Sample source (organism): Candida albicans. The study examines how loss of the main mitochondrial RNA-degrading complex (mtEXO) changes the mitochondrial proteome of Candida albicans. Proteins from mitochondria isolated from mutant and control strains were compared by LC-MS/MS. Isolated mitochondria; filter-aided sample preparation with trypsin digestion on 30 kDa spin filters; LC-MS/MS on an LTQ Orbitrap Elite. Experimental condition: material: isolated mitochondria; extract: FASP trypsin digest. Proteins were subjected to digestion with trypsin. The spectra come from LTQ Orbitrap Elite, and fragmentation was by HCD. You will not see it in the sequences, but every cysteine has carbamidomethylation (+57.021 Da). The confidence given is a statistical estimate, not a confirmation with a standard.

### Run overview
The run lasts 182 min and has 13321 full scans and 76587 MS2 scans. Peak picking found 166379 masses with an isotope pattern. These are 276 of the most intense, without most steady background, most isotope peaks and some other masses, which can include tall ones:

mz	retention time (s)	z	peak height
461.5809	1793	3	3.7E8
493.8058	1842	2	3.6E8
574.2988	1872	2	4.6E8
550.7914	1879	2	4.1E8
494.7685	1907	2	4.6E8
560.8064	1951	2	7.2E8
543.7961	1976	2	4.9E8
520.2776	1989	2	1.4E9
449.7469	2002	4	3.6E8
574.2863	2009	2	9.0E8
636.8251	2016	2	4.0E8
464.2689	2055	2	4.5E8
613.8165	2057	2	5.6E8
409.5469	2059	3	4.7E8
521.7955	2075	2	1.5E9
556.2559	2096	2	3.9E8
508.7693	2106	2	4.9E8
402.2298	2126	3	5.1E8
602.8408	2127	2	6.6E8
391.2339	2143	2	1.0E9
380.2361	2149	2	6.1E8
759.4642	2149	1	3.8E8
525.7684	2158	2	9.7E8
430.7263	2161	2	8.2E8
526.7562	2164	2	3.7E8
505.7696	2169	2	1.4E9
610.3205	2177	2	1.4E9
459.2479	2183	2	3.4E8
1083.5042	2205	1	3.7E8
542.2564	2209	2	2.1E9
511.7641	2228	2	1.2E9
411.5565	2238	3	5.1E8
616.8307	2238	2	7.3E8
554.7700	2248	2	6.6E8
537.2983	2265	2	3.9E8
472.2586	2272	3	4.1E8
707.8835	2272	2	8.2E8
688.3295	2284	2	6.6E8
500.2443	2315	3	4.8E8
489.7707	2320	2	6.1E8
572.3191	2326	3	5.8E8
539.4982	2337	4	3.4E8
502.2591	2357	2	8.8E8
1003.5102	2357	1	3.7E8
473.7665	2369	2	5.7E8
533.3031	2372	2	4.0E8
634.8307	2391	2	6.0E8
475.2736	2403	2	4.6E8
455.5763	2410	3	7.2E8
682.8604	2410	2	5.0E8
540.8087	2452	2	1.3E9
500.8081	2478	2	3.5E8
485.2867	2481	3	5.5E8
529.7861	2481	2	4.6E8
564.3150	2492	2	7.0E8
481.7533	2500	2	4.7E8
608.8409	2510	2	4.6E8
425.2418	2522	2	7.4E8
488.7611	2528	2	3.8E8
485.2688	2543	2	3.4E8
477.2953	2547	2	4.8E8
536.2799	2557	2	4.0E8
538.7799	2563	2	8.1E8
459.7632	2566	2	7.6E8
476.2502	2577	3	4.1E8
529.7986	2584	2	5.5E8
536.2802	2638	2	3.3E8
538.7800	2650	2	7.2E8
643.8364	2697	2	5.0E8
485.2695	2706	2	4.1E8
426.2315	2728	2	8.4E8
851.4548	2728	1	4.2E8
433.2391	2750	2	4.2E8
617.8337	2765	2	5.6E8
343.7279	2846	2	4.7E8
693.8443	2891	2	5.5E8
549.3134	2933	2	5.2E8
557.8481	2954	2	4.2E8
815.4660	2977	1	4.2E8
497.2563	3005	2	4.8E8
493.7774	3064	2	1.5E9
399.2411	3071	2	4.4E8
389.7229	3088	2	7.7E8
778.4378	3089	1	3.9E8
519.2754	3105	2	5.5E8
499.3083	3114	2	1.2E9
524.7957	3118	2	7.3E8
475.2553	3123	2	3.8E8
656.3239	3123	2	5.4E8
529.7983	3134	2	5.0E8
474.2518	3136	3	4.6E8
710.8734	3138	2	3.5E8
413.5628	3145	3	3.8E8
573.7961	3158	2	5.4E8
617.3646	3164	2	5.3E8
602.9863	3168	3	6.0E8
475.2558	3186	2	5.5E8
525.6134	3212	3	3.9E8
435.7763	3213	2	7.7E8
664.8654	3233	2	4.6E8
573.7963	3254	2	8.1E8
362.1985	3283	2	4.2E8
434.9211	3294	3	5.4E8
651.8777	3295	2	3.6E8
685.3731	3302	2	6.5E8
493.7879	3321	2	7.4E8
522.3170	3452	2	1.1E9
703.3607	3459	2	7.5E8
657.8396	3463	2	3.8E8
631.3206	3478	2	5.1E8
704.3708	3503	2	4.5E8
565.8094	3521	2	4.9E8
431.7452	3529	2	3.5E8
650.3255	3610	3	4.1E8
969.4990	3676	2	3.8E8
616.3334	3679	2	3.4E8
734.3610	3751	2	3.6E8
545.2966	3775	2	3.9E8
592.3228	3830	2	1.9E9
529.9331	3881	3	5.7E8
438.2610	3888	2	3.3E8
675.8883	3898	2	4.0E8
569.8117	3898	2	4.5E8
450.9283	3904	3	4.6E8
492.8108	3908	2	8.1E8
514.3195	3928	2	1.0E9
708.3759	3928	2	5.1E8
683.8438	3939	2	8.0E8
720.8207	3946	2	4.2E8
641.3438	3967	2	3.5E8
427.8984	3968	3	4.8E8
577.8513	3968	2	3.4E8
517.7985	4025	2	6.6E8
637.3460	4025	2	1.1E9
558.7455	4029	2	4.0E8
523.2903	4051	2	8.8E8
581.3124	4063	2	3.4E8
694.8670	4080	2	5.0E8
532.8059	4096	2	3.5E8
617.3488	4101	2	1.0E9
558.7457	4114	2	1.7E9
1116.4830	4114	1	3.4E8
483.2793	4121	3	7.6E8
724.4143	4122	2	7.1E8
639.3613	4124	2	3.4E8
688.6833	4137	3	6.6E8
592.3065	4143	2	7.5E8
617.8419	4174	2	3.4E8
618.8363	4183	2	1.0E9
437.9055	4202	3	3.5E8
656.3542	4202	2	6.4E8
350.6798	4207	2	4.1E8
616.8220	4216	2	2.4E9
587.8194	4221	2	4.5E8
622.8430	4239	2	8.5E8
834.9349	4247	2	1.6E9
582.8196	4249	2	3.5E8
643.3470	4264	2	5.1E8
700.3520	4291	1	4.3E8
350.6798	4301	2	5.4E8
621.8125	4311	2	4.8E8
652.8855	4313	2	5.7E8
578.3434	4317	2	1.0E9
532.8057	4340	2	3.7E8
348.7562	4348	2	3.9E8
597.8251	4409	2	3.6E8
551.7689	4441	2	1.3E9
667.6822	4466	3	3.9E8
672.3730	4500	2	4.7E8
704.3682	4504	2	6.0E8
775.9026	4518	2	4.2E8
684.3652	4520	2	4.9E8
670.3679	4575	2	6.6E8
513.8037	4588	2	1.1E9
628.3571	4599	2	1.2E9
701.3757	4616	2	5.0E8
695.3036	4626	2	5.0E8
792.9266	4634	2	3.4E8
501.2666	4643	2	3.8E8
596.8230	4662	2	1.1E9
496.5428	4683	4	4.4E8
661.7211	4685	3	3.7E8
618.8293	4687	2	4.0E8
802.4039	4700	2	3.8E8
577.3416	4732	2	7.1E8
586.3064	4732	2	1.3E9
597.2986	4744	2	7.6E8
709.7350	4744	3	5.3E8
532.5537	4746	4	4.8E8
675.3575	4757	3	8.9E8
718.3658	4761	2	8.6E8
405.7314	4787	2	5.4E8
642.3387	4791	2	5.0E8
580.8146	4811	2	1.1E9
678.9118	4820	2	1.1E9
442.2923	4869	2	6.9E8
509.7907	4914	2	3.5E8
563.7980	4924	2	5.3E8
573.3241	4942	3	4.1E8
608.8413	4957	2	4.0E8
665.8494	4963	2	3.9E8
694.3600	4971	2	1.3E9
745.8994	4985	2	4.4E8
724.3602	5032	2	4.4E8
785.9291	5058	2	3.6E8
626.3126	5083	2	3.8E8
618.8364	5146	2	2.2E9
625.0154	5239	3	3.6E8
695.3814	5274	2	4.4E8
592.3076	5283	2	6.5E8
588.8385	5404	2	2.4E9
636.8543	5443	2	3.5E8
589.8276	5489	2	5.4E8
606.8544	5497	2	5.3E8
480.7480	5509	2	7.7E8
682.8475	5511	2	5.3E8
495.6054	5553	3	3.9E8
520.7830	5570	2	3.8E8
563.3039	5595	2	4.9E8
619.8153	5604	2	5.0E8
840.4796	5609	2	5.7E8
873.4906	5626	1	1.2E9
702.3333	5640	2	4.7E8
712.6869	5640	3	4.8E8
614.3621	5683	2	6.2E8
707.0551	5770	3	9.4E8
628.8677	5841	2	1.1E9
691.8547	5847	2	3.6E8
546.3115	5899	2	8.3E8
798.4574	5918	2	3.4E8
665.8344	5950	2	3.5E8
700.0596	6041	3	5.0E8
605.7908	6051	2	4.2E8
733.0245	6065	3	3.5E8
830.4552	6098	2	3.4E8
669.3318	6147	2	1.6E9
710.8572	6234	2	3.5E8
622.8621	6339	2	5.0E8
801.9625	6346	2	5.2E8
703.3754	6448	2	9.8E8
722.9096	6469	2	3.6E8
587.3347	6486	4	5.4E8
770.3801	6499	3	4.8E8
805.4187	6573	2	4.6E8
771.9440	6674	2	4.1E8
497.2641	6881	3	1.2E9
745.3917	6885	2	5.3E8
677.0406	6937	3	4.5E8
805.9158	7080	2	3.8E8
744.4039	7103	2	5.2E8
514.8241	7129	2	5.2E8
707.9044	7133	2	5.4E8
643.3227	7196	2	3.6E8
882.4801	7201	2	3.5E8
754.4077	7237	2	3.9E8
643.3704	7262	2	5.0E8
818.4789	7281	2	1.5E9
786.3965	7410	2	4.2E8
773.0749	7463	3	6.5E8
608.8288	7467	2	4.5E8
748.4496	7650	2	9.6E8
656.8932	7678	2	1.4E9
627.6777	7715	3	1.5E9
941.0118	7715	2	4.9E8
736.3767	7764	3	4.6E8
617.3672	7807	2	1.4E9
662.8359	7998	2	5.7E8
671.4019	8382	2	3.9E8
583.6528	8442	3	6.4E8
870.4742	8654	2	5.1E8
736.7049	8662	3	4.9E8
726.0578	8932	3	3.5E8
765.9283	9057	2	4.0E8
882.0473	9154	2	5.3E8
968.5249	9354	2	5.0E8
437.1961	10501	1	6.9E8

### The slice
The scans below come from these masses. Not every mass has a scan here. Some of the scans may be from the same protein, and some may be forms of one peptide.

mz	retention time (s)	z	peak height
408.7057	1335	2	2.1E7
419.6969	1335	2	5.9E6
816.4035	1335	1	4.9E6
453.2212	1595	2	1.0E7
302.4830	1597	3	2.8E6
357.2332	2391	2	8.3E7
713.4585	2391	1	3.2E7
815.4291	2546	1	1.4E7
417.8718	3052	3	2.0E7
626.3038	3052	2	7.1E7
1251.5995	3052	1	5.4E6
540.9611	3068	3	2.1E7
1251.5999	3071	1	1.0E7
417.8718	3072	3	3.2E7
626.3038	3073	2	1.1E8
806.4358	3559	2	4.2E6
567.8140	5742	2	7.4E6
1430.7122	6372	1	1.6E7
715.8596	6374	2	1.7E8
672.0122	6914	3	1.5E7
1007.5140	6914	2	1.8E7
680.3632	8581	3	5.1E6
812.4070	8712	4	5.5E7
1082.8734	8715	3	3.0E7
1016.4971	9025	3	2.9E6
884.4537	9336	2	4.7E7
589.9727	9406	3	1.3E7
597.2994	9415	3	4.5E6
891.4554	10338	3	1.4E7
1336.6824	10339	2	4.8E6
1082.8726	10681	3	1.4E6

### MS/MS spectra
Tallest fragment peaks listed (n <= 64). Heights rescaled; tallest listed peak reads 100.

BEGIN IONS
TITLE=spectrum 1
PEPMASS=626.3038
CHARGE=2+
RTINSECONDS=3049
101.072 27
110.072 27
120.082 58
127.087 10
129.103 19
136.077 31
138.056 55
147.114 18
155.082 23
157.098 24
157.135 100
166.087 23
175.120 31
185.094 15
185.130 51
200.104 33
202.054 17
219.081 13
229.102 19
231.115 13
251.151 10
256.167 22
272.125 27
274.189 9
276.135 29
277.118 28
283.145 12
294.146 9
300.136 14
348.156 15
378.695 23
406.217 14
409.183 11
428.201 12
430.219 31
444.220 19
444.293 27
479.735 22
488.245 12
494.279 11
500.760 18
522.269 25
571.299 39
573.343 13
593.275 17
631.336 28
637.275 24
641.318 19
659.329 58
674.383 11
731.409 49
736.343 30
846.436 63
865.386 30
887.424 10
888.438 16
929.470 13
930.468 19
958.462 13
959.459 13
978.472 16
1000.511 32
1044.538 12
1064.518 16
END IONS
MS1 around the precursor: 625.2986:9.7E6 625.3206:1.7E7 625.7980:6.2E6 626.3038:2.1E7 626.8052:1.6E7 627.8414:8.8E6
Call: SPSHLHPMAQF, probability 0.99
Ion assignments: 659.329 b6 | 120.082 Imm-F | 276.135 y2-H2O | 631.336 a6 | 277.118 y2-NH3 | 272.125 b3 | 110.072 Imm-H | 101.072 Imm-Q | 522.269 b5 | 157.098 a2 | 378.695 b7++ | 166.087 y1 | 479.735 b9++ | 930.468 a9 | 641.318 b6-H2O | 444.220 b8++ | 593.275 y5 | 348.156 y3-NH3 | 185.094 b2 | 959.459 b9 iso1 | 958.462 b9 | 428.201 internal PMAQ | 409.183 b4 | 887.424 b8 | 294.146 y2

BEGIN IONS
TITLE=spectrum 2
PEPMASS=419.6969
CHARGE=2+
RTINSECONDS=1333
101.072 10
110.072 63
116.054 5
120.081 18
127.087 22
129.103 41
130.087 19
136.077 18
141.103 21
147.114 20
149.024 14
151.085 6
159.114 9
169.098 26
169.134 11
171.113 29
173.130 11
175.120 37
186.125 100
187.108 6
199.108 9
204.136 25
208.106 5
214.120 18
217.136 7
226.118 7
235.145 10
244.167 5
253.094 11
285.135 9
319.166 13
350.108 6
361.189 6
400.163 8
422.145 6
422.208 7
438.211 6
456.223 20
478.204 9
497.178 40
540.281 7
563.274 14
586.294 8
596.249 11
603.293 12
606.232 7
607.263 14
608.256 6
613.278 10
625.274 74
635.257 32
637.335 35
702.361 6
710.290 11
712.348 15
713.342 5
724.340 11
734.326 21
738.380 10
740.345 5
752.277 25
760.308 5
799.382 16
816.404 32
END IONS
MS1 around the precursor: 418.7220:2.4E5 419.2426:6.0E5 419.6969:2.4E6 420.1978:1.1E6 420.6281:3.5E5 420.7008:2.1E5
Call: NVFHDGK plus a sodium ion in place of a proton (+21.982 Da), site not determined, probability 0.90
Ion assignments: 186.125 a2 | 625.274 y5 | 110.072 Imm-H | 129.103 y1-H2O | 635.257 b5 | 204.136 y2 | 147.114 y1 | 130.087 y1-NH3 | 214.120 b2 | 120.081 Imm-F | 607.263 y5-H2O | 724.340 y6 | 478.204 y4 | 422.145 internal FHD(na) | 187.108 y2-NH3 | 361.189 b3

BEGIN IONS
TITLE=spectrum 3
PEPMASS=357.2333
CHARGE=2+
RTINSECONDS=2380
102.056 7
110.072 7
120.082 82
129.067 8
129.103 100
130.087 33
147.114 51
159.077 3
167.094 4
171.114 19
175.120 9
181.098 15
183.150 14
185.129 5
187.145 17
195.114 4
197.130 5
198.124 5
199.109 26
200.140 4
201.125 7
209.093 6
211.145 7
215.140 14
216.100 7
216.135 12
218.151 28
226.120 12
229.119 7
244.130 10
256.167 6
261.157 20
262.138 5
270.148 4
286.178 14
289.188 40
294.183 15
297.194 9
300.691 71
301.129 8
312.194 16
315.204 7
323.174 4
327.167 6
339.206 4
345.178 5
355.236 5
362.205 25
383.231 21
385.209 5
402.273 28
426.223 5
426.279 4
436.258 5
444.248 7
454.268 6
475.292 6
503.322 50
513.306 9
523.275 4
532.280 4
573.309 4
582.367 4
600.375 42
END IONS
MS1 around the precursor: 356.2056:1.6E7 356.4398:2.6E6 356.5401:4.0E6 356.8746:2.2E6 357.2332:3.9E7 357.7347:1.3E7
Call: LPTIAAK, probability 0.99
Ion assignments: 129.103 y1-H2O | 300.691 y6++ | 147.114 y1 | 503.322 y5 | 600.375 y6 | 289.188 y3 | 130.087 y1-NH3 | 402.273 y4 | 218.151 y2 | 199.109 internal PT | 383.231 internal PTIA | 171.114 internal PT-CO | 187.145 internal TI-CO | 312.194 b3 | 294.183 b3-H2O | 181.098 internal PT-H2O | 183.150 a2 | 215.140 internal TI | 286.178 internal TIA | 211.145 b2 | 201.125 y2-NH3 | 454.268 internal PTIAA | 256.167 internal IAA | 185.129 internal IA | 197.130 internal TI-H2O | 200.140 y2-H2O | 582.367 y6-H2O
Probable co-eluting peptide: SKVEFLTNK (3+), giving 216.135 b2 | 261.157 y2 | 315.204 b3 | 362.205 y3 | 444.248 b4 | 475.292 y4

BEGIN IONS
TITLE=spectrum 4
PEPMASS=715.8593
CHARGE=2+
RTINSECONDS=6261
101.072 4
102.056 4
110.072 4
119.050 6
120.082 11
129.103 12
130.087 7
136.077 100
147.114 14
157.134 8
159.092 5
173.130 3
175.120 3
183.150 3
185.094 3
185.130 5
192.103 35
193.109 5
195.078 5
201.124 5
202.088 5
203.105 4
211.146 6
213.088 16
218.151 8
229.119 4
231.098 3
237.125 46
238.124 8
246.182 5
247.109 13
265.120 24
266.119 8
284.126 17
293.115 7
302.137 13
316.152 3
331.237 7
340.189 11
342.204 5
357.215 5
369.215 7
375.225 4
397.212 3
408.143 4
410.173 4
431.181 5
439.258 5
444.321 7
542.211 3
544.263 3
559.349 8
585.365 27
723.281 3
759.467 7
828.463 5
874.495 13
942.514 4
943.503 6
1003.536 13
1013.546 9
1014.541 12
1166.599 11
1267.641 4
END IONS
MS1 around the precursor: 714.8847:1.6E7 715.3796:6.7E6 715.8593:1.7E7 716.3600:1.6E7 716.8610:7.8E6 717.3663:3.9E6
Call: YTYEDSIDLLAK, probability 0.99
Ion assignments: 136.077 Imm-Y | 237.125 a2 | 265.120 b2 | 147.114 y1 | 874.495 y8 | 1003.536 y9 | 247.109 b2-H2O | 129.103 y1-H2O | 1166.599 y10 | 157.134 internal LA-CO | 218.151 y2 | 559.349 y5 | 444.321 y4 | 293.115 internal YE | 331.237 y3 | 130.087 y1-NH3 | 759.467 y7 | 431.181 internal DSID | 185.130 internal LA | 201.124 y2-NH3 | 342.204 internal IDL | 102.056 Imm-E | 410.173 b3-H2O | 1267.641 y11 | 408.143 internal YED | 229.119 internal ID | 316.152 internal DSI

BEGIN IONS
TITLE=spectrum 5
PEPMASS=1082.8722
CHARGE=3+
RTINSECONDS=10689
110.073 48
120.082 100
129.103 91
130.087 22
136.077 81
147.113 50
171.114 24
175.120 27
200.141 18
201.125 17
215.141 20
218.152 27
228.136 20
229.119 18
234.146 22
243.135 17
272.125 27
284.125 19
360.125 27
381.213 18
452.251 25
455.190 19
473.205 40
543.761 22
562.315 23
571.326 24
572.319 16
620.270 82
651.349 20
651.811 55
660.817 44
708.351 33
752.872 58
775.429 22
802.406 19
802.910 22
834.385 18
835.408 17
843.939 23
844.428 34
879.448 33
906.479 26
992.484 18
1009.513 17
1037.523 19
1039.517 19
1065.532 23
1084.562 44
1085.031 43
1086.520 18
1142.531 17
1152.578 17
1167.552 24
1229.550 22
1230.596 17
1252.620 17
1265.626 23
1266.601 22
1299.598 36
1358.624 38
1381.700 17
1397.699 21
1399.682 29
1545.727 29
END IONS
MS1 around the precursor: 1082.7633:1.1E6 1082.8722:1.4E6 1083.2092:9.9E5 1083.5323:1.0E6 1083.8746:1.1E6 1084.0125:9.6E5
Call: SPSHLHPMAQFSIAVTALESESQFAQAYAK, probability 0.90
Ion assignments: 120.082 Imm-F | 129.103 y1-H2O | 136.077 Imm-Y | 752.872 b14++ | 651.811 b12-H2O++ | 147.113 y1 | 110.073 Imm-H | 660.817 b12++ | 1358.624 y12 | 708.351 b13-H2O++ | 879.448 b17-H2O++ | 218.152 y2 | 272.125 b3 | 452.251 y4 | 171.114 internal AV | 802.910 b15++ iso1 | 543.761 b10++ | 130.087 y1-NH3 | 215.141 internal LE-CO | 651.349 y6 | 802.406 b15++ | 200.141 y2-H2O | 1086.520 b10 | 381.213 y3 | 1009.513 b19++ | 201.125 y2-NH3 | 243.135 internal LE

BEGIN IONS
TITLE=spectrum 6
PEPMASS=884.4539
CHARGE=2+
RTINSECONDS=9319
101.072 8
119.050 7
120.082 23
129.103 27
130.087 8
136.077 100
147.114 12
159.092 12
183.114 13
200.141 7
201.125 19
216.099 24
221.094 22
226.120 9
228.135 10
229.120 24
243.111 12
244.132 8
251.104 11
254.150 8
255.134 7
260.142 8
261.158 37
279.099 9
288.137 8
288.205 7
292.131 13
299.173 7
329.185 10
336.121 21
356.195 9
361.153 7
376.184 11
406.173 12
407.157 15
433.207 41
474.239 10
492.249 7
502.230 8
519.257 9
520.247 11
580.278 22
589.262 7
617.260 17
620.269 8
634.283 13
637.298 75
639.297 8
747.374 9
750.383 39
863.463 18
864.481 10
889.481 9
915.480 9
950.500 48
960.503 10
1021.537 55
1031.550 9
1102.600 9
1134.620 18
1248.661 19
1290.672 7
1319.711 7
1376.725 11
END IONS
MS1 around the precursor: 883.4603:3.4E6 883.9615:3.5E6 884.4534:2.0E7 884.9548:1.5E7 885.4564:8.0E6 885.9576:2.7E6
Call: LDYGANLASLLGFGDNK, probability 0.99
Ion assignments: 136.077 Imm-Y | 637.298 y6 | 1021.537 y10 | 950.500 y9 | 433.207 y4 | 750.383 y7 | 261.158 y2 | 129.103 y1-H2O | 229.120 b2 | 120.082 Imm-F | 580.278 y5 | 221.094 internal YG | 336.121 internal DYG | 201.125 a2 | 1248.661 y12 | 1134.620 y11 | 863.463 y8 | 617.260 b6-NH3 | 407.157 internal DYGA | 634.283 b6 | 292.131 internal YGA | 147.114 y1 | 406.173 internal YGAN | 243.111 internal GAN | 520.247 b5 | 1376.725 y14 | 376.184 y3 | 251.104 internal DY-CO | 228.135 internal NL | 747.374 b7 | 279.099 internal DY | 356.195 internal GANL | 130.087 y1-NH3 | 502.230 b5-H2O | 244.132 y2-NH3 | 620.269 y6-NH3 | 299.173 internal ANL | 1319.711 y13 | 200.141 internal NL-CO | 492.249 a5

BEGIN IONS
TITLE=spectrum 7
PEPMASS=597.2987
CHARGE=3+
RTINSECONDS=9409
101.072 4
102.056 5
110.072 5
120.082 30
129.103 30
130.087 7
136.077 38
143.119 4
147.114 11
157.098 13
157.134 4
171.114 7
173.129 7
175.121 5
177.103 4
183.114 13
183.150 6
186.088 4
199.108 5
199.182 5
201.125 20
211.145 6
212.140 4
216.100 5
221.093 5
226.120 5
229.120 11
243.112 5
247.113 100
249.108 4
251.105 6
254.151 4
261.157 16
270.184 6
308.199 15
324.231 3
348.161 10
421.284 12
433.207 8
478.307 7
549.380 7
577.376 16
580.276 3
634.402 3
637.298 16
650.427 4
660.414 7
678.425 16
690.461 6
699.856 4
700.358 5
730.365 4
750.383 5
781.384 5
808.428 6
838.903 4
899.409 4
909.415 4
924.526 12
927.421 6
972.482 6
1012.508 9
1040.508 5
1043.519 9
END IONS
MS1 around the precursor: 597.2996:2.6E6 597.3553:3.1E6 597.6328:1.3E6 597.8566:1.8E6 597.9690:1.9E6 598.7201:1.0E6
Call: no peptide assigned

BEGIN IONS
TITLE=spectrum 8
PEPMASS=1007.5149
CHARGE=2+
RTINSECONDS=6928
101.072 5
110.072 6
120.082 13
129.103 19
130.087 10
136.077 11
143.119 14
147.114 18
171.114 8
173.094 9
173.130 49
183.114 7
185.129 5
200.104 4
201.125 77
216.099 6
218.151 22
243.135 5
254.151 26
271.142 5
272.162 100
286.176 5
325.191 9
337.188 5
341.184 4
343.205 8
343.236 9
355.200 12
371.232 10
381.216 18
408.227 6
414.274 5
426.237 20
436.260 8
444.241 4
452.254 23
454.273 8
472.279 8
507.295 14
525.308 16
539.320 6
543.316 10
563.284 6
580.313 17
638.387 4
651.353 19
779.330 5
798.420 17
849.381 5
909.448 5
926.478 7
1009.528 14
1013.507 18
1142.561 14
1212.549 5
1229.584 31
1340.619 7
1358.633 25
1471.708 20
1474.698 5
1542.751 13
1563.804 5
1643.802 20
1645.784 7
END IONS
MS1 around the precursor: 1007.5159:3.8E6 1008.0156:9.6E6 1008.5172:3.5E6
Against scan 5, this peptide measures about 1232.58 Da lighter. Recurring here: that scan's y1, y2, y3, y4, y6 and y12.
Call: SIAVTALESESQFAQAYAK, probability 0.99
Ion assignments: 272.162 b3 | 201.125 b2 | 173.130 a2 | 1229.584 y11 | 254.151 b3-H2O | 1358.633 y12 | 452.254 y4 | 218.151 y2 | 1643.802 y15 | 1471.708 y13 | 129.103 y1-H2O | 651.353 y6 | 147.114 y1 | 381.216 y3 | 1013.507 y9 | 798.420 y7 | 580.313 y5 | 525.308 b6-H2O | 143.119 internal AV-CO | 1142.561 y10 | 1542.751 y14 | 120.082 Imm-F | 136.077 Imm-Y | 371.232 b4 | 130.087 y1-NH3 | 543.316 b6 | 343.236 a4 | 173.094 internal TA | 454.273 b5-H2O | 472.279 b5 | 171.114 internal AV | 926.478 y8 | 183.114 b2-H2O | 1340.619 y12-H2O | 563.284 y5-NH3 | 216.099 internal SQ | 286.176 internal TAL | 101.072 Imm-Q | 243.135 internal LE | 909.448 y8-NH3 | 185.129 internal IA | 271.142 internal AQA | 1212.549 y11-NH3 | 200.104 internal AQ | 638.387 b7-H2O

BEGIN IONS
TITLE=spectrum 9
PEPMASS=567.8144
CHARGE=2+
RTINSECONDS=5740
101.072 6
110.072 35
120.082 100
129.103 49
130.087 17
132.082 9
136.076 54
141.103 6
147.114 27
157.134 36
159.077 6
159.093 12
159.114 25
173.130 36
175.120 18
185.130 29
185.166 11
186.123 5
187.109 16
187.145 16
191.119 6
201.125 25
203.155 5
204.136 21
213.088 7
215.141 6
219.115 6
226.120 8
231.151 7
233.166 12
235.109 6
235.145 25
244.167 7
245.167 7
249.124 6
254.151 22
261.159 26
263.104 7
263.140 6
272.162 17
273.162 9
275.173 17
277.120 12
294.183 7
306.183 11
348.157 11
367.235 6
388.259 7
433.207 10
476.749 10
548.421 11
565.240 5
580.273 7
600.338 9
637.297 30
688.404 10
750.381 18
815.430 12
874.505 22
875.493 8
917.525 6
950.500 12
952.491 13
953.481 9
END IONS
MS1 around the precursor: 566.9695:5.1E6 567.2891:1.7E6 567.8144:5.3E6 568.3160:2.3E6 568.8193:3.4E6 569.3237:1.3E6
Against scan 6, the neutral mass is about 633.28 Da lighter. The peaks in common include scan 6's y1, y2, y4, y5, y6, y7 and y9.
Call: LASLLGFGDNK, probability 0.99
Ion assignments: 120.082 Imm-F | 129.103 y1-H2O | 157.134 a2 | 637.297 y6 | 185.130 b2 | 147.114 y1 | 261.159 y2 | 254.151 b3-H2O | 750.381 y7 | 272.162 b3 | 130.087 y1-NH3 | 950.500 y9 | 433.207 y4 | 580.273 y5 | 244.167 a3 | 367.235 b4-H2O

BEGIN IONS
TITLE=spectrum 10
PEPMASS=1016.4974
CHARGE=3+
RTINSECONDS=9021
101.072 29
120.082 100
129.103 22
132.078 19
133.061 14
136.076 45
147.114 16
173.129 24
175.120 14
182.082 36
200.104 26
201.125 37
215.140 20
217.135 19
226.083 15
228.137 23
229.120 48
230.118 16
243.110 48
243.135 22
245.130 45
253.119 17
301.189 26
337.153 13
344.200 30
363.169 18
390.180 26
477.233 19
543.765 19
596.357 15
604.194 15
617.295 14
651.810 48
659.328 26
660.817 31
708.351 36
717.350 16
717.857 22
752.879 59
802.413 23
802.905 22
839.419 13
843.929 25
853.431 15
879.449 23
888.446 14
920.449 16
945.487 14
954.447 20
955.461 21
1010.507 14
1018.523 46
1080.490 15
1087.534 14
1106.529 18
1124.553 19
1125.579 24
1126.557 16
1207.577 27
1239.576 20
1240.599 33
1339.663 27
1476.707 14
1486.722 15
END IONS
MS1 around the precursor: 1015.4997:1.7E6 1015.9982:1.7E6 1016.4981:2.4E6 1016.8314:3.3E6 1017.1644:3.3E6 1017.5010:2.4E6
Compared with scan 5, the neutral mass is about 199.12 Da lighter. Shared peaks include that scan's b10++, b12++, b14++ and b15++. Moved by the same mass: that scan's y4 to 253.119 (y2 here).
Call: SPSHLHPMAQFSIAVTALESESQFAQAY, probability 0.90
Ion assignments: 120.082 Imm-F | 752.879 b14++ | 651.810 b12-H2O++ | 136.076 Imm-Y | 182.082 y1 | 708.351 b13-H2O++ | 660.817 b12++ | 101.072 Imm-Q | 659.328 b6 | 843.929 b16-H2O++ | 802.413 b15++ | 879.449 b17-H2O++ | 717.857 b13++ iso1 | 543.765 b10++ | 363.169 y3-H2O | 253.119 y2 | 717.350 b13++ | 1486.722 b14-H2O | 617.295 b11++ | 888.446 b17++ | 1010.507 precursor-H2O+++

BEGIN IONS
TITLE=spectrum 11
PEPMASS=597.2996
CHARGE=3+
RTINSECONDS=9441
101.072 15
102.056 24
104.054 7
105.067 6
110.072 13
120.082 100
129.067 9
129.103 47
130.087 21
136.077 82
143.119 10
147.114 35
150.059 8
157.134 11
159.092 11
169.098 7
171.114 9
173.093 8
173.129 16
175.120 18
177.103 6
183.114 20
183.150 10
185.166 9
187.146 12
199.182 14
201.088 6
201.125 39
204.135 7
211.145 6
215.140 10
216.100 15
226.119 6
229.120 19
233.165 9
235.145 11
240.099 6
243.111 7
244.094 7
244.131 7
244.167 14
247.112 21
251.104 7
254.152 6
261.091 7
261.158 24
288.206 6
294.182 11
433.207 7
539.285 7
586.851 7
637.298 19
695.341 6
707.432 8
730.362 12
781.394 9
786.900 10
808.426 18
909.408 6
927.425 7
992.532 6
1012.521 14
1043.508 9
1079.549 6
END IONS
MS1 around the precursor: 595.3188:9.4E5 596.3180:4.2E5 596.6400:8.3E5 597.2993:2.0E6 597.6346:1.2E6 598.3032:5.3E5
Call: unknown

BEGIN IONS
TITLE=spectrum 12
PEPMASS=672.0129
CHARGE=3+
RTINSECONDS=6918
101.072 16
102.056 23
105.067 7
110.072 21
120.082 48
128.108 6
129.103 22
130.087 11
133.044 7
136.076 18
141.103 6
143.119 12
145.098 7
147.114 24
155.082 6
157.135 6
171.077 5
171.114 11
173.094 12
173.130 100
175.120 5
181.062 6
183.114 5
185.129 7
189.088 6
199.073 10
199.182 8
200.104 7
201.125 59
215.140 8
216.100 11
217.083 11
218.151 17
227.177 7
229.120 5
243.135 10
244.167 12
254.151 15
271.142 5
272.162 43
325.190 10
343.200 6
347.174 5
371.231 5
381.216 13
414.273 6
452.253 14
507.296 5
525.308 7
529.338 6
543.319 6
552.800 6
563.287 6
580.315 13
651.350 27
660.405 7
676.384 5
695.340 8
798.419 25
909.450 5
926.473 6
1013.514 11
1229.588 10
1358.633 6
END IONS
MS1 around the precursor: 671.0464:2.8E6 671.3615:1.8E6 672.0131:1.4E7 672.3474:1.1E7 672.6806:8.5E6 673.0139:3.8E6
The same neutral mass as scan 8, at another charge and at about the same time. Recurring here: that scan's y4, y5, y6, y7, y8, y9, y11 and y12.
Call: SIAVTALESESQFAQAYAK, probability 0.99
Ion assignments: 173.130 a2 | 201.125 b2 | 120.082 Imm-F | 272.162 b3 | 651.350 y6 | 798.419 y7 | 147.114 y1 | 102.056 Imm-E | 129.103 y1-H2O | 136.076 Imm-Y | 218.151 y2 | 101.072 Imm-Q | 254.151 b3-H2O | 452.253 y4 | 580.315 y5 | 381.216 y3 | 244.167 a3 | 173.094 internal TA | 143.119 internal AV-CO | 130.087 y1-NH3 | 216.100 internal SQ | 217.083 internal ES | 171.114 internal AV | 1013.514 y9 | 243.135 internal LE | 199.073 internal ES-H2O | 1229.588 y11 | 215.140 internal LE-CO | 525.308 b6-H2O | 200.104 internal AQ | 185.129 internal IA | 145.098 internal TA-CO | 343.200 internal AVTA | 563.287 y5-NH3 | 926.473 y8 | 189.088 internal ES-CO | 155.082 internal TA-H2O | 1358.633 y12 | 157.135 internal IA-CO | 543.319 b6 | 909.450 y8-NH3 | 347.174 internal QFA | 271.142 internal AQA | 183.114 b2-H2O | 371.231 b4

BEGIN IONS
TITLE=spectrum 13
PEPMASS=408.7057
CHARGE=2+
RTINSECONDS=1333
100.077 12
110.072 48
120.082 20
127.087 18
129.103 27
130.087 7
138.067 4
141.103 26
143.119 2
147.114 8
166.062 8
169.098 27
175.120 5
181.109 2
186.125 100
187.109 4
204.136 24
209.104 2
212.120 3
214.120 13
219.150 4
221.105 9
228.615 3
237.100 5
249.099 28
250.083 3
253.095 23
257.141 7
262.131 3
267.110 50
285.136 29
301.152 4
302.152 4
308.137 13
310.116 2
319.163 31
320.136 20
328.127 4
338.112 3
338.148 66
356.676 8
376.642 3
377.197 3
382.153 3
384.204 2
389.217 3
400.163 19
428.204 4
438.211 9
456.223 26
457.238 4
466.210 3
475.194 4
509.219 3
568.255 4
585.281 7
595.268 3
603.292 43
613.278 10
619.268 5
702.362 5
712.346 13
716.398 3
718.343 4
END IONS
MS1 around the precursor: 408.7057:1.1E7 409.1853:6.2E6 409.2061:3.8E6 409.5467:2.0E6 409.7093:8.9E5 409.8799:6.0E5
Compared with scan 2, this peptide measures about 21.98 Da lighter. The peaks in common include that scan's b2, y1 and y2. Moved by the same mass: scan 2's b5 to 613.278, y4 to 456.223, y5 to 603.292, y6 to 702.362.
Call: NVFHDGK, probability 0.99
Ion assignments: 186.125 a2 | 110.072 Imm-H | 603.292 y5 | 319.163 y3 | 285.136 internal FH | 129.103 y1-H2O | 456.223 y4 | 204.136 y2 | 253.095 internal HD | 120.082 Imm-F | 400.163 internal FHD | 214.120 b2 | 613.278 b5 | 438.211 y4-H2O | 147.114 y1 | 585.281 y5-H2O | 257.141 internal FH-CO | 130.087 y1-NH3 | 702.362 y6 | 302.152 y5++ | 187.109 y2-NH3 | 301.152 y3-H2O | 228.615 y4++ | 595.268 b5-H2O | 310.116 internal HDG | 384.204 internal VFH

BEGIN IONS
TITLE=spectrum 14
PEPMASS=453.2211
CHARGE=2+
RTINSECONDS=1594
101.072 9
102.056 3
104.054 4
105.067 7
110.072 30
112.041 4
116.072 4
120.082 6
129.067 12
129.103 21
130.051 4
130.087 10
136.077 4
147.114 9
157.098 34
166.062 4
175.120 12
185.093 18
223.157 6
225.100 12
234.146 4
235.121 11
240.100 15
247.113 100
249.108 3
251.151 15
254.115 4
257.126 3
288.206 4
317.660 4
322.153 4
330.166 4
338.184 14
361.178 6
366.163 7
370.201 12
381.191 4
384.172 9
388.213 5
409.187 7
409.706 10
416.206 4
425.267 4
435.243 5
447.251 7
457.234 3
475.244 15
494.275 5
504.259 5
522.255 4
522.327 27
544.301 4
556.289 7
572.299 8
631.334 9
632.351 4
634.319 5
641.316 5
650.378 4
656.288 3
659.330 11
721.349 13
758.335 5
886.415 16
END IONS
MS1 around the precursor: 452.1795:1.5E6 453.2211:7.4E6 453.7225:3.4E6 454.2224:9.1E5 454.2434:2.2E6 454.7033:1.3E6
Compared with scan 1, this peptide measures about 346.17 Da lighter. Recurring here: that scan's b2, b4 and b6. Moved by the same mass: scan 1's y5 to 247.113 (y2 here).
Call: SPSHLHPM, probability 0.99
Ion assignments: 247.113 y2 | 157.098 a2 | 110.072 Imm-H | 185.093 b2 | 251.151 internal HL | 475.244 internal SHLH | 338.184 internal SHL | 721.349 y6 | 225.100 internal SH | 235.121 internal HP | 659.330 b6 | 409.706 y7++ | 384.172 y3 | 631.334 a6 | 572.299 internal PSHLH | 409.187 b4 | 366.163 y3-H2O | 223.157 internal HL-CO | 361.178 y6++ | 388.213 internal HLH | 641.316 b6-H2O | 634.319 y5 | 504.259 b5-H2O | 317.660 y5++ | 254.115 b3-H2O | 322.153 internal PSH | 330.166 b6++ | 381.191 a4 | 104.054 Imm-M

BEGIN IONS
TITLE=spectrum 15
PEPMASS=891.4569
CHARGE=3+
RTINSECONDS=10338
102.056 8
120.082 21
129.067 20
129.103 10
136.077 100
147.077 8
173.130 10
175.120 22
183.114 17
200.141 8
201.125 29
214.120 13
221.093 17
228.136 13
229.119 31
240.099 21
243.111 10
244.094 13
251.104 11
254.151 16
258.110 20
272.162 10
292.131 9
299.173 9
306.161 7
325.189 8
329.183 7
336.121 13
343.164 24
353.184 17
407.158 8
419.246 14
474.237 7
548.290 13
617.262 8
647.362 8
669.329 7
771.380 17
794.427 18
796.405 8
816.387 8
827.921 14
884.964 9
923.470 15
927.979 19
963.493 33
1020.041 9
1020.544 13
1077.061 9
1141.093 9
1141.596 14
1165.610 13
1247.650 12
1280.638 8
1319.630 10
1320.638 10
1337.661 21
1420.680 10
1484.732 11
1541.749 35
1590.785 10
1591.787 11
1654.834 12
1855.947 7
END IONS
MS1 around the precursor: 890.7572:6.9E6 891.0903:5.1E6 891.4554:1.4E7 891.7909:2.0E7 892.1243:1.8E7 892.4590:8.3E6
Against scan 6, this peptide measures about 904.46 Da heavier. The peaks in common include scan 6's b2. Shifted by that mass: scan 6's y2 to 1165.610 (y9 here), y3 to 1280.638 (y10 here), y4 to 1337.661 (y11 here), y5 to 1484.732 (y12 here), y6 to 1541.749 (y13 here).
Call: LDYGANLASLLGFGDNKEFVELMR, probability 0.99
Ion assignments: 136.077 Imm-Y | 1541.749 y13 | 963.493 y17++ | 229.119 b2 | 201.125 a2 | 175.120 y1 | 120.082 Imm-F | 1337.661 y11 | 129.067 internal GA | 927.979 y16++ | 794.427 y6 | 221.093 internal YG | 771.380 y13++ | 254.151 internal LAS-H2O | 923.470 y7 | 827.921 y14++ | 1141.596 y21++ iso1 | 419.246 y3 | 336.121 internal DYG | 1020.544 y18++ iso1 | 228.136 internal NL | 1165.610 y9 | 548.290 y4 | 1654.834 y14 | 1484.732 y12 | 1320.638 y11-NH3 | 272.162 internal LAS | 243.111 internal GAN | 1077.061 y19++ | 292.131 internal YGA | 1141.093 y21++ | 1020.041 y18++ | 299.173 internal ANL | 200.141 internal NL-CO | 1280.638 y10 | 647.362 y5 | 102.056 Imm-E | 617.262 b6-NH3 | 407.158 internal DYGA | 669.329 y11++ | 306.161 y2

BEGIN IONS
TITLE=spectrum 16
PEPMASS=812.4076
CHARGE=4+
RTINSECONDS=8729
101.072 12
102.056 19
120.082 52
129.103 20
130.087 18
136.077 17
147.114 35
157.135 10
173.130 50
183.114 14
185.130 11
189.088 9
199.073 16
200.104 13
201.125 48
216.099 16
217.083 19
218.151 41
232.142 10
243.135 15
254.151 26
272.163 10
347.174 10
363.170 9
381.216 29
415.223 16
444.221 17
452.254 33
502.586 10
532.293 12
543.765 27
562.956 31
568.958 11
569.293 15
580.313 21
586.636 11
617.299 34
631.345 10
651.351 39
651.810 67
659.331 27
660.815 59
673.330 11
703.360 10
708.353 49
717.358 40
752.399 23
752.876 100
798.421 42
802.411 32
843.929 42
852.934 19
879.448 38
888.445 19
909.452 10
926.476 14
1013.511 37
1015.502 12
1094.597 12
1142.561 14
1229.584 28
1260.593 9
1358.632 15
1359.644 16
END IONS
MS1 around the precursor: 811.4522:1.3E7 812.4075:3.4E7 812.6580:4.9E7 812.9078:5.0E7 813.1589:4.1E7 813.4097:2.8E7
Same neutral mass as scan 5, at another charge, but 33 min earlier. Recurring here: scan 5's b14++, b15++, y1, y2, y3, y4, y6 and y12.
Call: SPSHLHPMAQFSIAVTALESESQFAQAYAK, probability 0.99
Ion assignments: 752.876 b14++ | 651.810 b12-H2O++ | 660.815 b12++ | 120.082 Imm-F | 708.353 b13-H2O++ | 201.125 y2-NH3 | 843.929 b16-H2O++ | 798.421 y7 | 218.151 y2 | 717.358 b13++ | 651.351 y6 | 879.448 b17-H2O++ | 1013.511 y9 | 147.114 y1 | 617.299 b11++ | 452.254 y4 | 802.411 b15++ | 381.216 y3 | 1229.584 y11 | 659.331 b6 | 543.765 b10++ | 254.151 internal SIA-H2O | 580.313 y5 | 129.103 y1-H2O | 852.934 b16++ | 102.056 Imm-E | 217.083 internal ES | 130.087 y1-NH3 | 136.077 Imm-Y | 444.221 b8++ | 415.223 internal TALE | 199.073 internal ES-H2O | 1359.644 y12 iso1 | 216.099 internal SQ | 1358.632 y12 | 243.135 internal LE | 569.293 b16+++ iso1 | 926.476 y8 | 1142.561 y10 | 200.104 internal AQ | 101.072 Imm-Q | 568.958 b16+++ | 185.130 internal IA | 157.135 internal IA-CO | 909.452 y8-NH3 | 272.163 internal SIA | 347.174 internal AQF | 189.088 internal ES-CO | 363.170 internal QFS

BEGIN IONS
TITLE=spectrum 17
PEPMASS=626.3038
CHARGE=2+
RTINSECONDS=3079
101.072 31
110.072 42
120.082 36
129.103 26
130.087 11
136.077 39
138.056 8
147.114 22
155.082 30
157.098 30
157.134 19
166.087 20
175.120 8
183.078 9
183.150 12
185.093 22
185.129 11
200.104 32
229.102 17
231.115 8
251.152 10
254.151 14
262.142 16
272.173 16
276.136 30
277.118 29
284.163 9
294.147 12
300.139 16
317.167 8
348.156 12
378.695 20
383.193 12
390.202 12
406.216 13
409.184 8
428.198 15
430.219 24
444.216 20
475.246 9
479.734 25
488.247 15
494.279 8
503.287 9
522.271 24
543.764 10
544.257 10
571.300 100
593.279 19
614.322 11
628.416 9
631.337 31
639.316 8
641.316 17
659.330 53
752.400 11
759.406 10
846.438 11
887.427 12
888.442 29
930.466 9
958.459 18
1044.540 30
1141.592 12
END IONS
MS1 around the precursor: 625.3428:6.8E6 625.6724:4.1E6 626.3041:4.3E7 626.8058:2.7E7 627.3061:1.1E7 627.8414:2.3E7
The same precursor as scan 1. Recurring here: that scan's b7++, b8, b8++, b9, b9++, y1, y2 and y5.
Call: SPSHLHPMAQF, probability 0.99
Ion assignments: 659.330 b6 | 110.072 Imm-H | 120.082 Imm-F | 631.337 a6 | 101.072 Imm-Q | 157.098 a2 | 276.136 y2-H2O | 277.118 y2-NH3 | 479.734 b9++ | 522.271 b5 | 185.093 b2 | 166.087 y1 | 444.216 b8++ | 378.695 b7++ | 593.279 y5 | 958.459 b9 | 641.316 b6-H2O | 300.139 internal PMA | 428.198 internal PMAQ | 887.427 b8 | 348.156 y3-NH3 | 294.147 y2 | 543.764 b10++ | 475.246 internal SHLH | 930.466 a9 | 409.184 b4

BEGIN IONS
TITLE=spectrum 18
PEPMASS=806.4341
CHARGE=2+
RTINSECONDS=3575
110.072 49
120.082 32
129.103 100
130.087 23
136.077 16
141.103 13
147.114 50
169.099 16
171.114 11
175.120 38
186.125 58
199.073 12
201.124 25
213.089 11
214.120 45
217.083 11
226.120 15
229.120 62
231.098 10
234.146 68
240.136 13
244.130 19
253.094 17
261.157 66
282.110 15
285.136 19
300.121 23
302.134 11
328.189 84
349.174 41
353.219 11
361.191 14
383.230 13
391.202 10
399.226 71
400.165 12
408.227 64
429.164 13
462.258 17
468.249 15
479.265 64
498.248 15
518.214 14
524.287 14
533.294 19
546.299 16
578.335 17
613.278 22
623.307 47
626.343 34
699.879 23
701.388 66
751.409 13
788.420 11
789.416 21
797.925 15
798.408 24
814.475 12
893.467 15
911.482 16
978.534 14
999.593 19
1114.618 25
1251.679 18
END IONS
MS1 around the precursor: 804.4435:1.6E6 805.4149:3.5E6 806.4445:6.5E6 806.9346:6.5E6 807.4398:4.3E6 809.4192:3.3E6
Against scan 13, the neutral mass is about 795.46 Da heavier. Recurring here: that scan's b2, b5 and y1. Moved by the same mass, divided by the ion's charge: that scan's y2 to 999.593 (y10 here), y3 to 1114.618 (y11 here), y4 to 1251.679 (y12 here), y4++ to 626.343 (y12++ here), y5++ to 699.879 (y13++ here).
Call: NVFHDGKLPAAIDSK, probability 0.99
Ion assignments: 129.103 y1-H2O | 399.226 y8-NH3++ | 234.146 y2 | 701.388 y7 | 229.120 internal ID | 186.125 a2 | 147.114 y1 | 110.072 Imm-H | 214.120 b2 | 349.174 y3 | 626.343 y12++ | 120.082 Imm-F | 1114.618 y11 | 201.124 internal ID-CO | 130.087 y1-NH3 | 699.879 y13++ | 613.278 b5 | 285.136 internal FH | 999.593 y10 | 533.294 y5 | 1251.679 y12 | 462.258 y4 | 253.094 internal HD | 911.482 b8 | 169.099 internal PA | 468.249 internal PAAID | 893.467 b8-H2O | 797.925 precursor-NH3++ | 498.248 b4 | 361.191 b3 | 240.136 internal PAA | 141.103 internal PA-CO | 814.475 y8 | 400.165 internal FHD | 353.219 internal LPAA
Probable co-eluting peptide: DTTEAINLKPDYTK (2+), giving 217.083 b2 | 518.214 b5 | 623.307 y5 | 751.409 y6 | 978.534 y8

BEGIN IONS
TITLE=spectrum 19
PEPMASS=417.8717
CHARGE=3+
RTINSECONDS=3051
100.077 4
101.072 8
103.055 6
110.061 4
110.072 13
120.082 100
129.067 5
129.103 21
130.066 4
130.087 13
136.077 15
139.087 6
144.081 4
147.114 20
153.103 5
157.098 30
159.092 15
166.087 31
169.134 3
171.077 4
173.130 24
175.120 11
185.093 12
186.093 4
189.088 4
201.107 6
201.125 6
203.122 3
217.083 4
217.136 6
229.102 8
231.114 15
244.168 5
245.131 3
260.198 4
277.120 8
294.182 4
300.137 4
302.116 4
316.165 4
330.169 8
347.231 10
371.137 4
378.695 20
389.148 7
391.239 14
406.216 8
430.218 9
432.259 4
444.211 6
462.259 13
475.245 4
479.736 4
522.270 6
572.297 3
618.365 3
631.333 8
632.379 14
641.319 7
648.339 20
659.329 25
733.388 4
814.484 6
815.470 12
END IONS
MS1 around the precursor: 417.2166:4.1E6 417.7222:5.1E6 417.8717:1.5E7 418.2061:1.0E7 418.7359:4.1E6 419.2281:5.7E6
The same neutral mass as scan 1, in a different charge state and at about the same time. The peaks in common include scan 1's b2, b5, b6, b7++, b9++ and y1.
Call: SPSHLHPMAQF, probability 0.99
Ion assignments: 120.082 Imm-F | 166.087 y1 | 157.098 a2 | 659.329 b6 | 378.695 b7++ | 110.072 Imm-H | 185.093 b2 | 330.169 b6++ | 101.072 Imm-Q | 229.102 internal PM | 631.333 a6 | 277.120 y2-NH3 | 641.319 b6-H2O | 201.107 internal PM-CO | 522.270 b5 | 300.137 internal PMA | 479.736 b9++ | 475.245 internal SHLH | 572.297 internal PSHLH

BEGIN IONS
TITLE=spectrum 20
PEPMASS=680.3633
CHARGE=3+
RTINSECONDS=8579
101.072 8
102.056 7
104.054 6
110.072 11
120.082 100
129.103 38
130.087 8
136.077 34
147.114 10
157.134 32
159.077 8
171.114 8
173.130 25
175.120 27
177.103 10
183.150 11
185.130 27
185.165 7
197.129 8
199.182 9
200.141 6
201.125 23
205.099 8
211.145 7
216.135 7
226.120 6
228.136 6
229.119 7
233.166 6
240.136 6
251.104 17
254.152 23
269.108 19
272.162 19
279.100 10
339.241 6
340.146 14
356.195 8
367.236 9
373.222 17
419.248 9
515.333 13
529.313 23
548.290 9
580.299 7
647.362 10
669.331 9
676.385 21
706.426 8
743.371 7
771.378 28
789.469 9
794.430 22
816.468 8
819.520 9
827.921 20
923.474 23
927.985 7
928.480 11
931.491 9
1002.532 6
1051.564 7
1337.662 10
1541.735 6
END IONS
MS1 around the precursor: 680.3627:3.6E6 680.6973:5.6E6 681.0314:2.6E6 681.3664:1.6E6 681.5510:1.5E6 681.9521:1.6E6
Compared with scan 15, this peptide measures about 633.28 Da lighter. Shared peaks include that scan's y6, y7, y11, y11++, y13, y13++, y14++ and y16++.
Call: LASLLGFGDNKEFVELMR, probability 0.99
Ion assignments: 120.082 Imm-F | 157.134 a2 | 771.378 y13++ | 185.130 b2 | 175.120 y1 | 173.130 internal SL-CO | 923.474 y7 | 254.152 b3-H2O | 201.125 internal SL | 794.430 y6 | 827.921 y14++ | 272.162 b3 | 928.480 y16++ iso1 | 177.103 internal GF-CO | 647.362 y5 | 1337.662 y11 | 367.236 b4-H2O | 669.331 y11++ | 548.290 y4 | 419.248 y3 | 159.077 internal AS | 205.099 internal GF | 171.114 internal LG | 1051.564 y8 | 102.056 Imm-E | 927.985 y16++ | 229.119 internal VE | 1541.735 y13 | 104.054 Imm-M

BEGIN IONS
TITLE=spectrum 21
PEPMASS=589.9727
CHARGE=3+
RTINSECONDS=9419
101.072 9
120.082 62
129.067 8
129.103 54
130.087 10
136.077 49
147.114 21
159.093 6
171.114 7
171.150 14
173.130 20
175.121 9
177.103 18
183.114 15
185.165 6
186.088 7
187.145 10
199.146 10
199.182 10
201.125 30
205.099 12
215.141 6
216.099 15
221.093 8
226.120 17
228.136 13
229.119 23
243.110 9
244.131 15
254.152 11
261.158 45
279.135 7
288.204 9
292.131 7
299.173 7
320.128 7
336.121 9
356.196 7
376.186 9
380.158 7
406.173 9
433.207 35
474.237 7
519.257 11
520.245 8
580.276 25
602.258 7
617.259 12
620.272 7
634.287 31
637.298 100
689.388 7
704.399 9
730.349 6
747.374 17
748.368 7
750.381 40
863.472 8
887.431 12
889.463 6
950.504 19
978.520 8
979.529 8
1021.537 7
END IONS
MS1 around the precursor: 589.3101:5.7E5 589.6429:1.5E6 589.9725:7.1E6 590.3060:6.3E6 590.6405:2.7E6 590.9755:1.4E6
Same neutral mass as scan 6, in a different charge state, but 2 min later. Recurring here: that scan's y3, y4, y5, y6, y7, y8, y9 and y10.
Call: LDYGANLASLLGFGDNK, probability 0.99
Ion assignments: 637.298 y6 | 120.082 Imm-F | 129.103 y1-H2O | 136.077 Imm-Y | 261.158 y2 | 750.381 y7 | 433.207 y4 | 634.287 b6 | 201.125 a2 | 580.276 y5 | 229.119 b2 | 147.114 y1 | 950.504 y9 | 177.103 internal GF-CO | 747.374 b7 | 244.131 y2-NH3 | 228.136 internal NL | 617.259 b6-NH3 | 205.099 internal GF | 887.431 b9-H2O | 130.087 y1-NH3 | 376.186 y3 | 101.072 internal GA-CO | 243.110 internal GAN | 406.173 internal YGAN | 336.121 internal DYG | 520.245 b5 | 863.472 y8 | 129.067 internal GA | 221.093 internal YG | 171.114 internal LG | 320.128 internal FGD | 292.131 internal YGA | 186.088 internal AN | 1021.537 y10 | 620.272 y6-NH3 | 299.173 internal ANL | 356.196 internal GANL | 730.349 b7-NH3

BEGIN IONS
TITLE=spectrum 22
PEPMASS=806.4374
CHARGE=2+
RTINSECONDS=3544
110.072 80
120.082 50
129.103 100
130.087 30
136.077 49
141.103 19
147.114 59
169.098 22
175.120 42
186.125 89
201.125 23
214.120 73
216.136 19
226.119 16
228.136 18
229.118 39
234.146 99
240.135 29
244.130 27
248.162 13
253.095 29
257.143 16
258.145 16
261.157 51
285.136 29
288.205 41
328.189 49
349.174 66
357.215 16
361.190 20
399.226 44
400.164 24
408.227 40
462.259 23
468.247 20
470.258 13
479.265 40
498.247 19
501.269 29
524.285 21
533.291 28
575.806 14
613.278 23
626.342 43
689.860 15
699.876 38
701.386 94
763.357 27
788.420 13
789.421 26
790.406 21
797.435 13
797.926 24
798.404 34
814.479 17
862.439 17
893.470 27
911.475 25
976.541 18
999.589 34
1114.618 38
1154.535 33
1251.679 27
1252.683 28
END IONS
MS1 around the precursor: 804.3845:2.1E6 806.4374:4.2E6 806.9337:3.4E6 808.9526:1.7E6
Same precursor as scan 18. Shared peaks include scan 18's y5, y7, y8, y10, y11, y12, y12++ and y13++.
Call: NVFHDGKLPAAIDSK, probability 0.90
Ion assignments: 129.103 y1-H2O | 234.146 y2 | 701.386 y7 | 186.125 a2 | 110.072 Imm-H | 214.120 b2 | 349.174 y3 | 147.114 y1 | 120.082 Imm-F | 399.226 y8-NH3++ | 626.342 y12++ | 229.118 internal ID | 699.876 y13++ | 1114.618 y11 | 999.589 y10 | 130.087 y1-NH3 | 285.136 internal FH | 253.095 internal HD | 240.135 internal PAA | 533.291 y5 | 1252.683 y12 iso1 | 1251.679 y12 | 893.470 b8-H2O | 911.475 b8 | 400.164 internal FHD | 797.926 precursor-NH3++ | 462.259 y4 | 613.278 b5 | 201.125 internal ID-CO | 169.098 internal PA | 361.190 b3 | 468.247 internal PAAID | 141.103 internal PA-CO | 216.136 y2-H2O | 498.247 b4 | 814.479 y8 | 257.143 internal FH-CO | 689.860 b13++ | 575.806 b11++ | 797.435 precursor-H2O++

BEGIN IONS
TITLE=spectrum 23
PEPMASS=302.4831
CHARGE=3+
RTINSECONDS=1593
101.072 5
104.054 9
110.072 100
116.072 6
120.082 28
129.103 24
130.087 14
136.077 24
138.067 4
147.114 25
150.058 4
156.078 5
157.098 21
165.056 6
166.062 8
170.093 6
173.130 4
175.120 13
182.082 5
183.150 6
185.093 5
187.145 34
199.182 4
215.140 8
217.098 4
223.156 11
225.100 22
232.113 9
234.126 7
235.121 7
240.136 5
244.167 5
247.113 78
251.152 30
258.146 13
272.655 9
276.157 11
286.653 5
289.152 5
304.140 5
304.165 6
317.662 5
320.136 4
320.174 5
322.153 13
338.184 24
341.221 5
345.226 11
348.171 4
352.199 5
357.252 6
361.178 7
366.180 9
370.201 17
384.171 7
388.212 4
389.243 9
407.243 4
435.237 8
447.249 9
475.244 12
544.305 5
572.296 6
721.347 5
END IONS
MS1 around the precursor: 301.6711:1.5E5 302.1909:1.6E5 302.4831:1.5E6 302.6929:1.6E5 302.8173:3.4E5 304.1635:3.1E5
The same neutral mass as scan 14, in a different charge state and at about the same time. Recurring here: that scan's b2, y2, y3, y5++, y6 and y6++.
Call: SPSHLHPM, probability 0.98
Ion assignments: 110.072 Imm-H | 247.113 y2 | 338.184 internal SHL | 157.098 a2 | 322.153 internal PSH | 475.244 internal SHLH | 104.054 Imm-M | 435.237 internal PSHL | 361.178 y6++ | 384.171 y3 | 572.296 internal PSHLH | 320.174 internal SHL-H2O | 304.140 internal PSH-H2O | 185.093 b2 | 721.347 y6 | 317.662 y5++ | 150.058 y1 | 388.212 internal HLH

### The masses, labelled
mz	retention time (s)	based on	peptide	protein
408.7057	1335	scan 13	NVFHDGK	CIT1
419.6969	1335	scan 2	NVFHDGK with a sodium ion in place of a proton (+21.982 Da) (unlocalised)	CIT1
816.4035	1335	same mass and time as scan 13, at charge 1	NVFHDGK	CIT1
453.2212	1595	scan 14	SPSHLHPM	CIT1
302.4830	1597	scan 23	SPSHLHPM	CIT1
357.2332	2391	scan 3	LPTIAAK	CIT1
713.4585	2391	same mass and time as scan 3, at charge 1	LPTIAAK	CIT1
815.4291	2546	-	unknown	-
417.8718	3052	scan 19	SPSHLHPMAQF	CIT1
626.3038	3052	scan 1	SPSHLHPMAQF	CIT1
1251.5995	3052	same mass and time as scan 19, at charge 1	SPSHLHPMAQF	CIT1
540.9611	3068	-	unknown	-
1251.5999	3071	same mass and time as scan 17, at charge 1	SPSHLHPMAQF	CIT1
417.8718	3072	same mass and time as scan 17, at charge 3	SPSHLHPMAQF	CIT1
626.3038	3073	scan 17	SPSHLHPMAQF	CIT1
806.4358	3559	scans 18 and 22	NVFHDGKLPAAIDSK	CIT1
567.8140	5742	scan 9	LASLLGFGDNK	CIT1
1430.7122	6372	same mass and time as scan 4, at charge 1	YTYEDSIDLLAK	CIT1
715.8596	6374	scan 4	YTYEDSIDLLAK	CIT1
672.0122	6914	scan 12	SIAVTALESESQFAQAYAK	CIT1
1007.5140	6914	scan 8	SIAVTALESESQFAQAYAK	CIT1
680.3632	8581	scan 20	LASLLGFGDNKEFVELMR	CIT1
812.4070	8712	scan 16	SPSHLHPMAQFSIAVTALESESQFAQAYAK	CIT1
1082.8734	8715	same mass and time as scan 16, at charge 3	SPSHLHPMAQFSIAVTALESESQFAQAYAK	CIT1
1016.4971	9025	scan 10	SPSHLHPMAQFSIAVTALESESQFAQAY	CIT1
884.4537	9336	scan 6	LDYGANLASLLGFGDNK	CIT1
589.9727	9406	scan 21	LDYGANLASLLGFGDNK	CIT1
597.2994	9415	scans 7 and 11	unknown	-
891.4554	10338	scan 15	LDYGANLASLLGFGDNKEFVELMR	CIT1
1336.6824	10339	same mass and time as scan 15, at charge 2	LDYGANLASLLGFGDNKEFVELMR	CIT1
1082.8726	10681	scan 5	SPSHLHPMAQFSIAVTALESESQFAQAYAK	CIT1

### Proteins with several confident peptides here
- Scans 1, 2, 3, 4, 5, 6, 8, 9, 10, 12, 13, 14, 15, 16, 17, 18, 19, 20, 21, 22 and 23: 13 peptides of Citrate synthase (CIT1, A0A1D8PSH3). These scans cover residues 157-186, 196-214 and 218-256 of its 467 residues.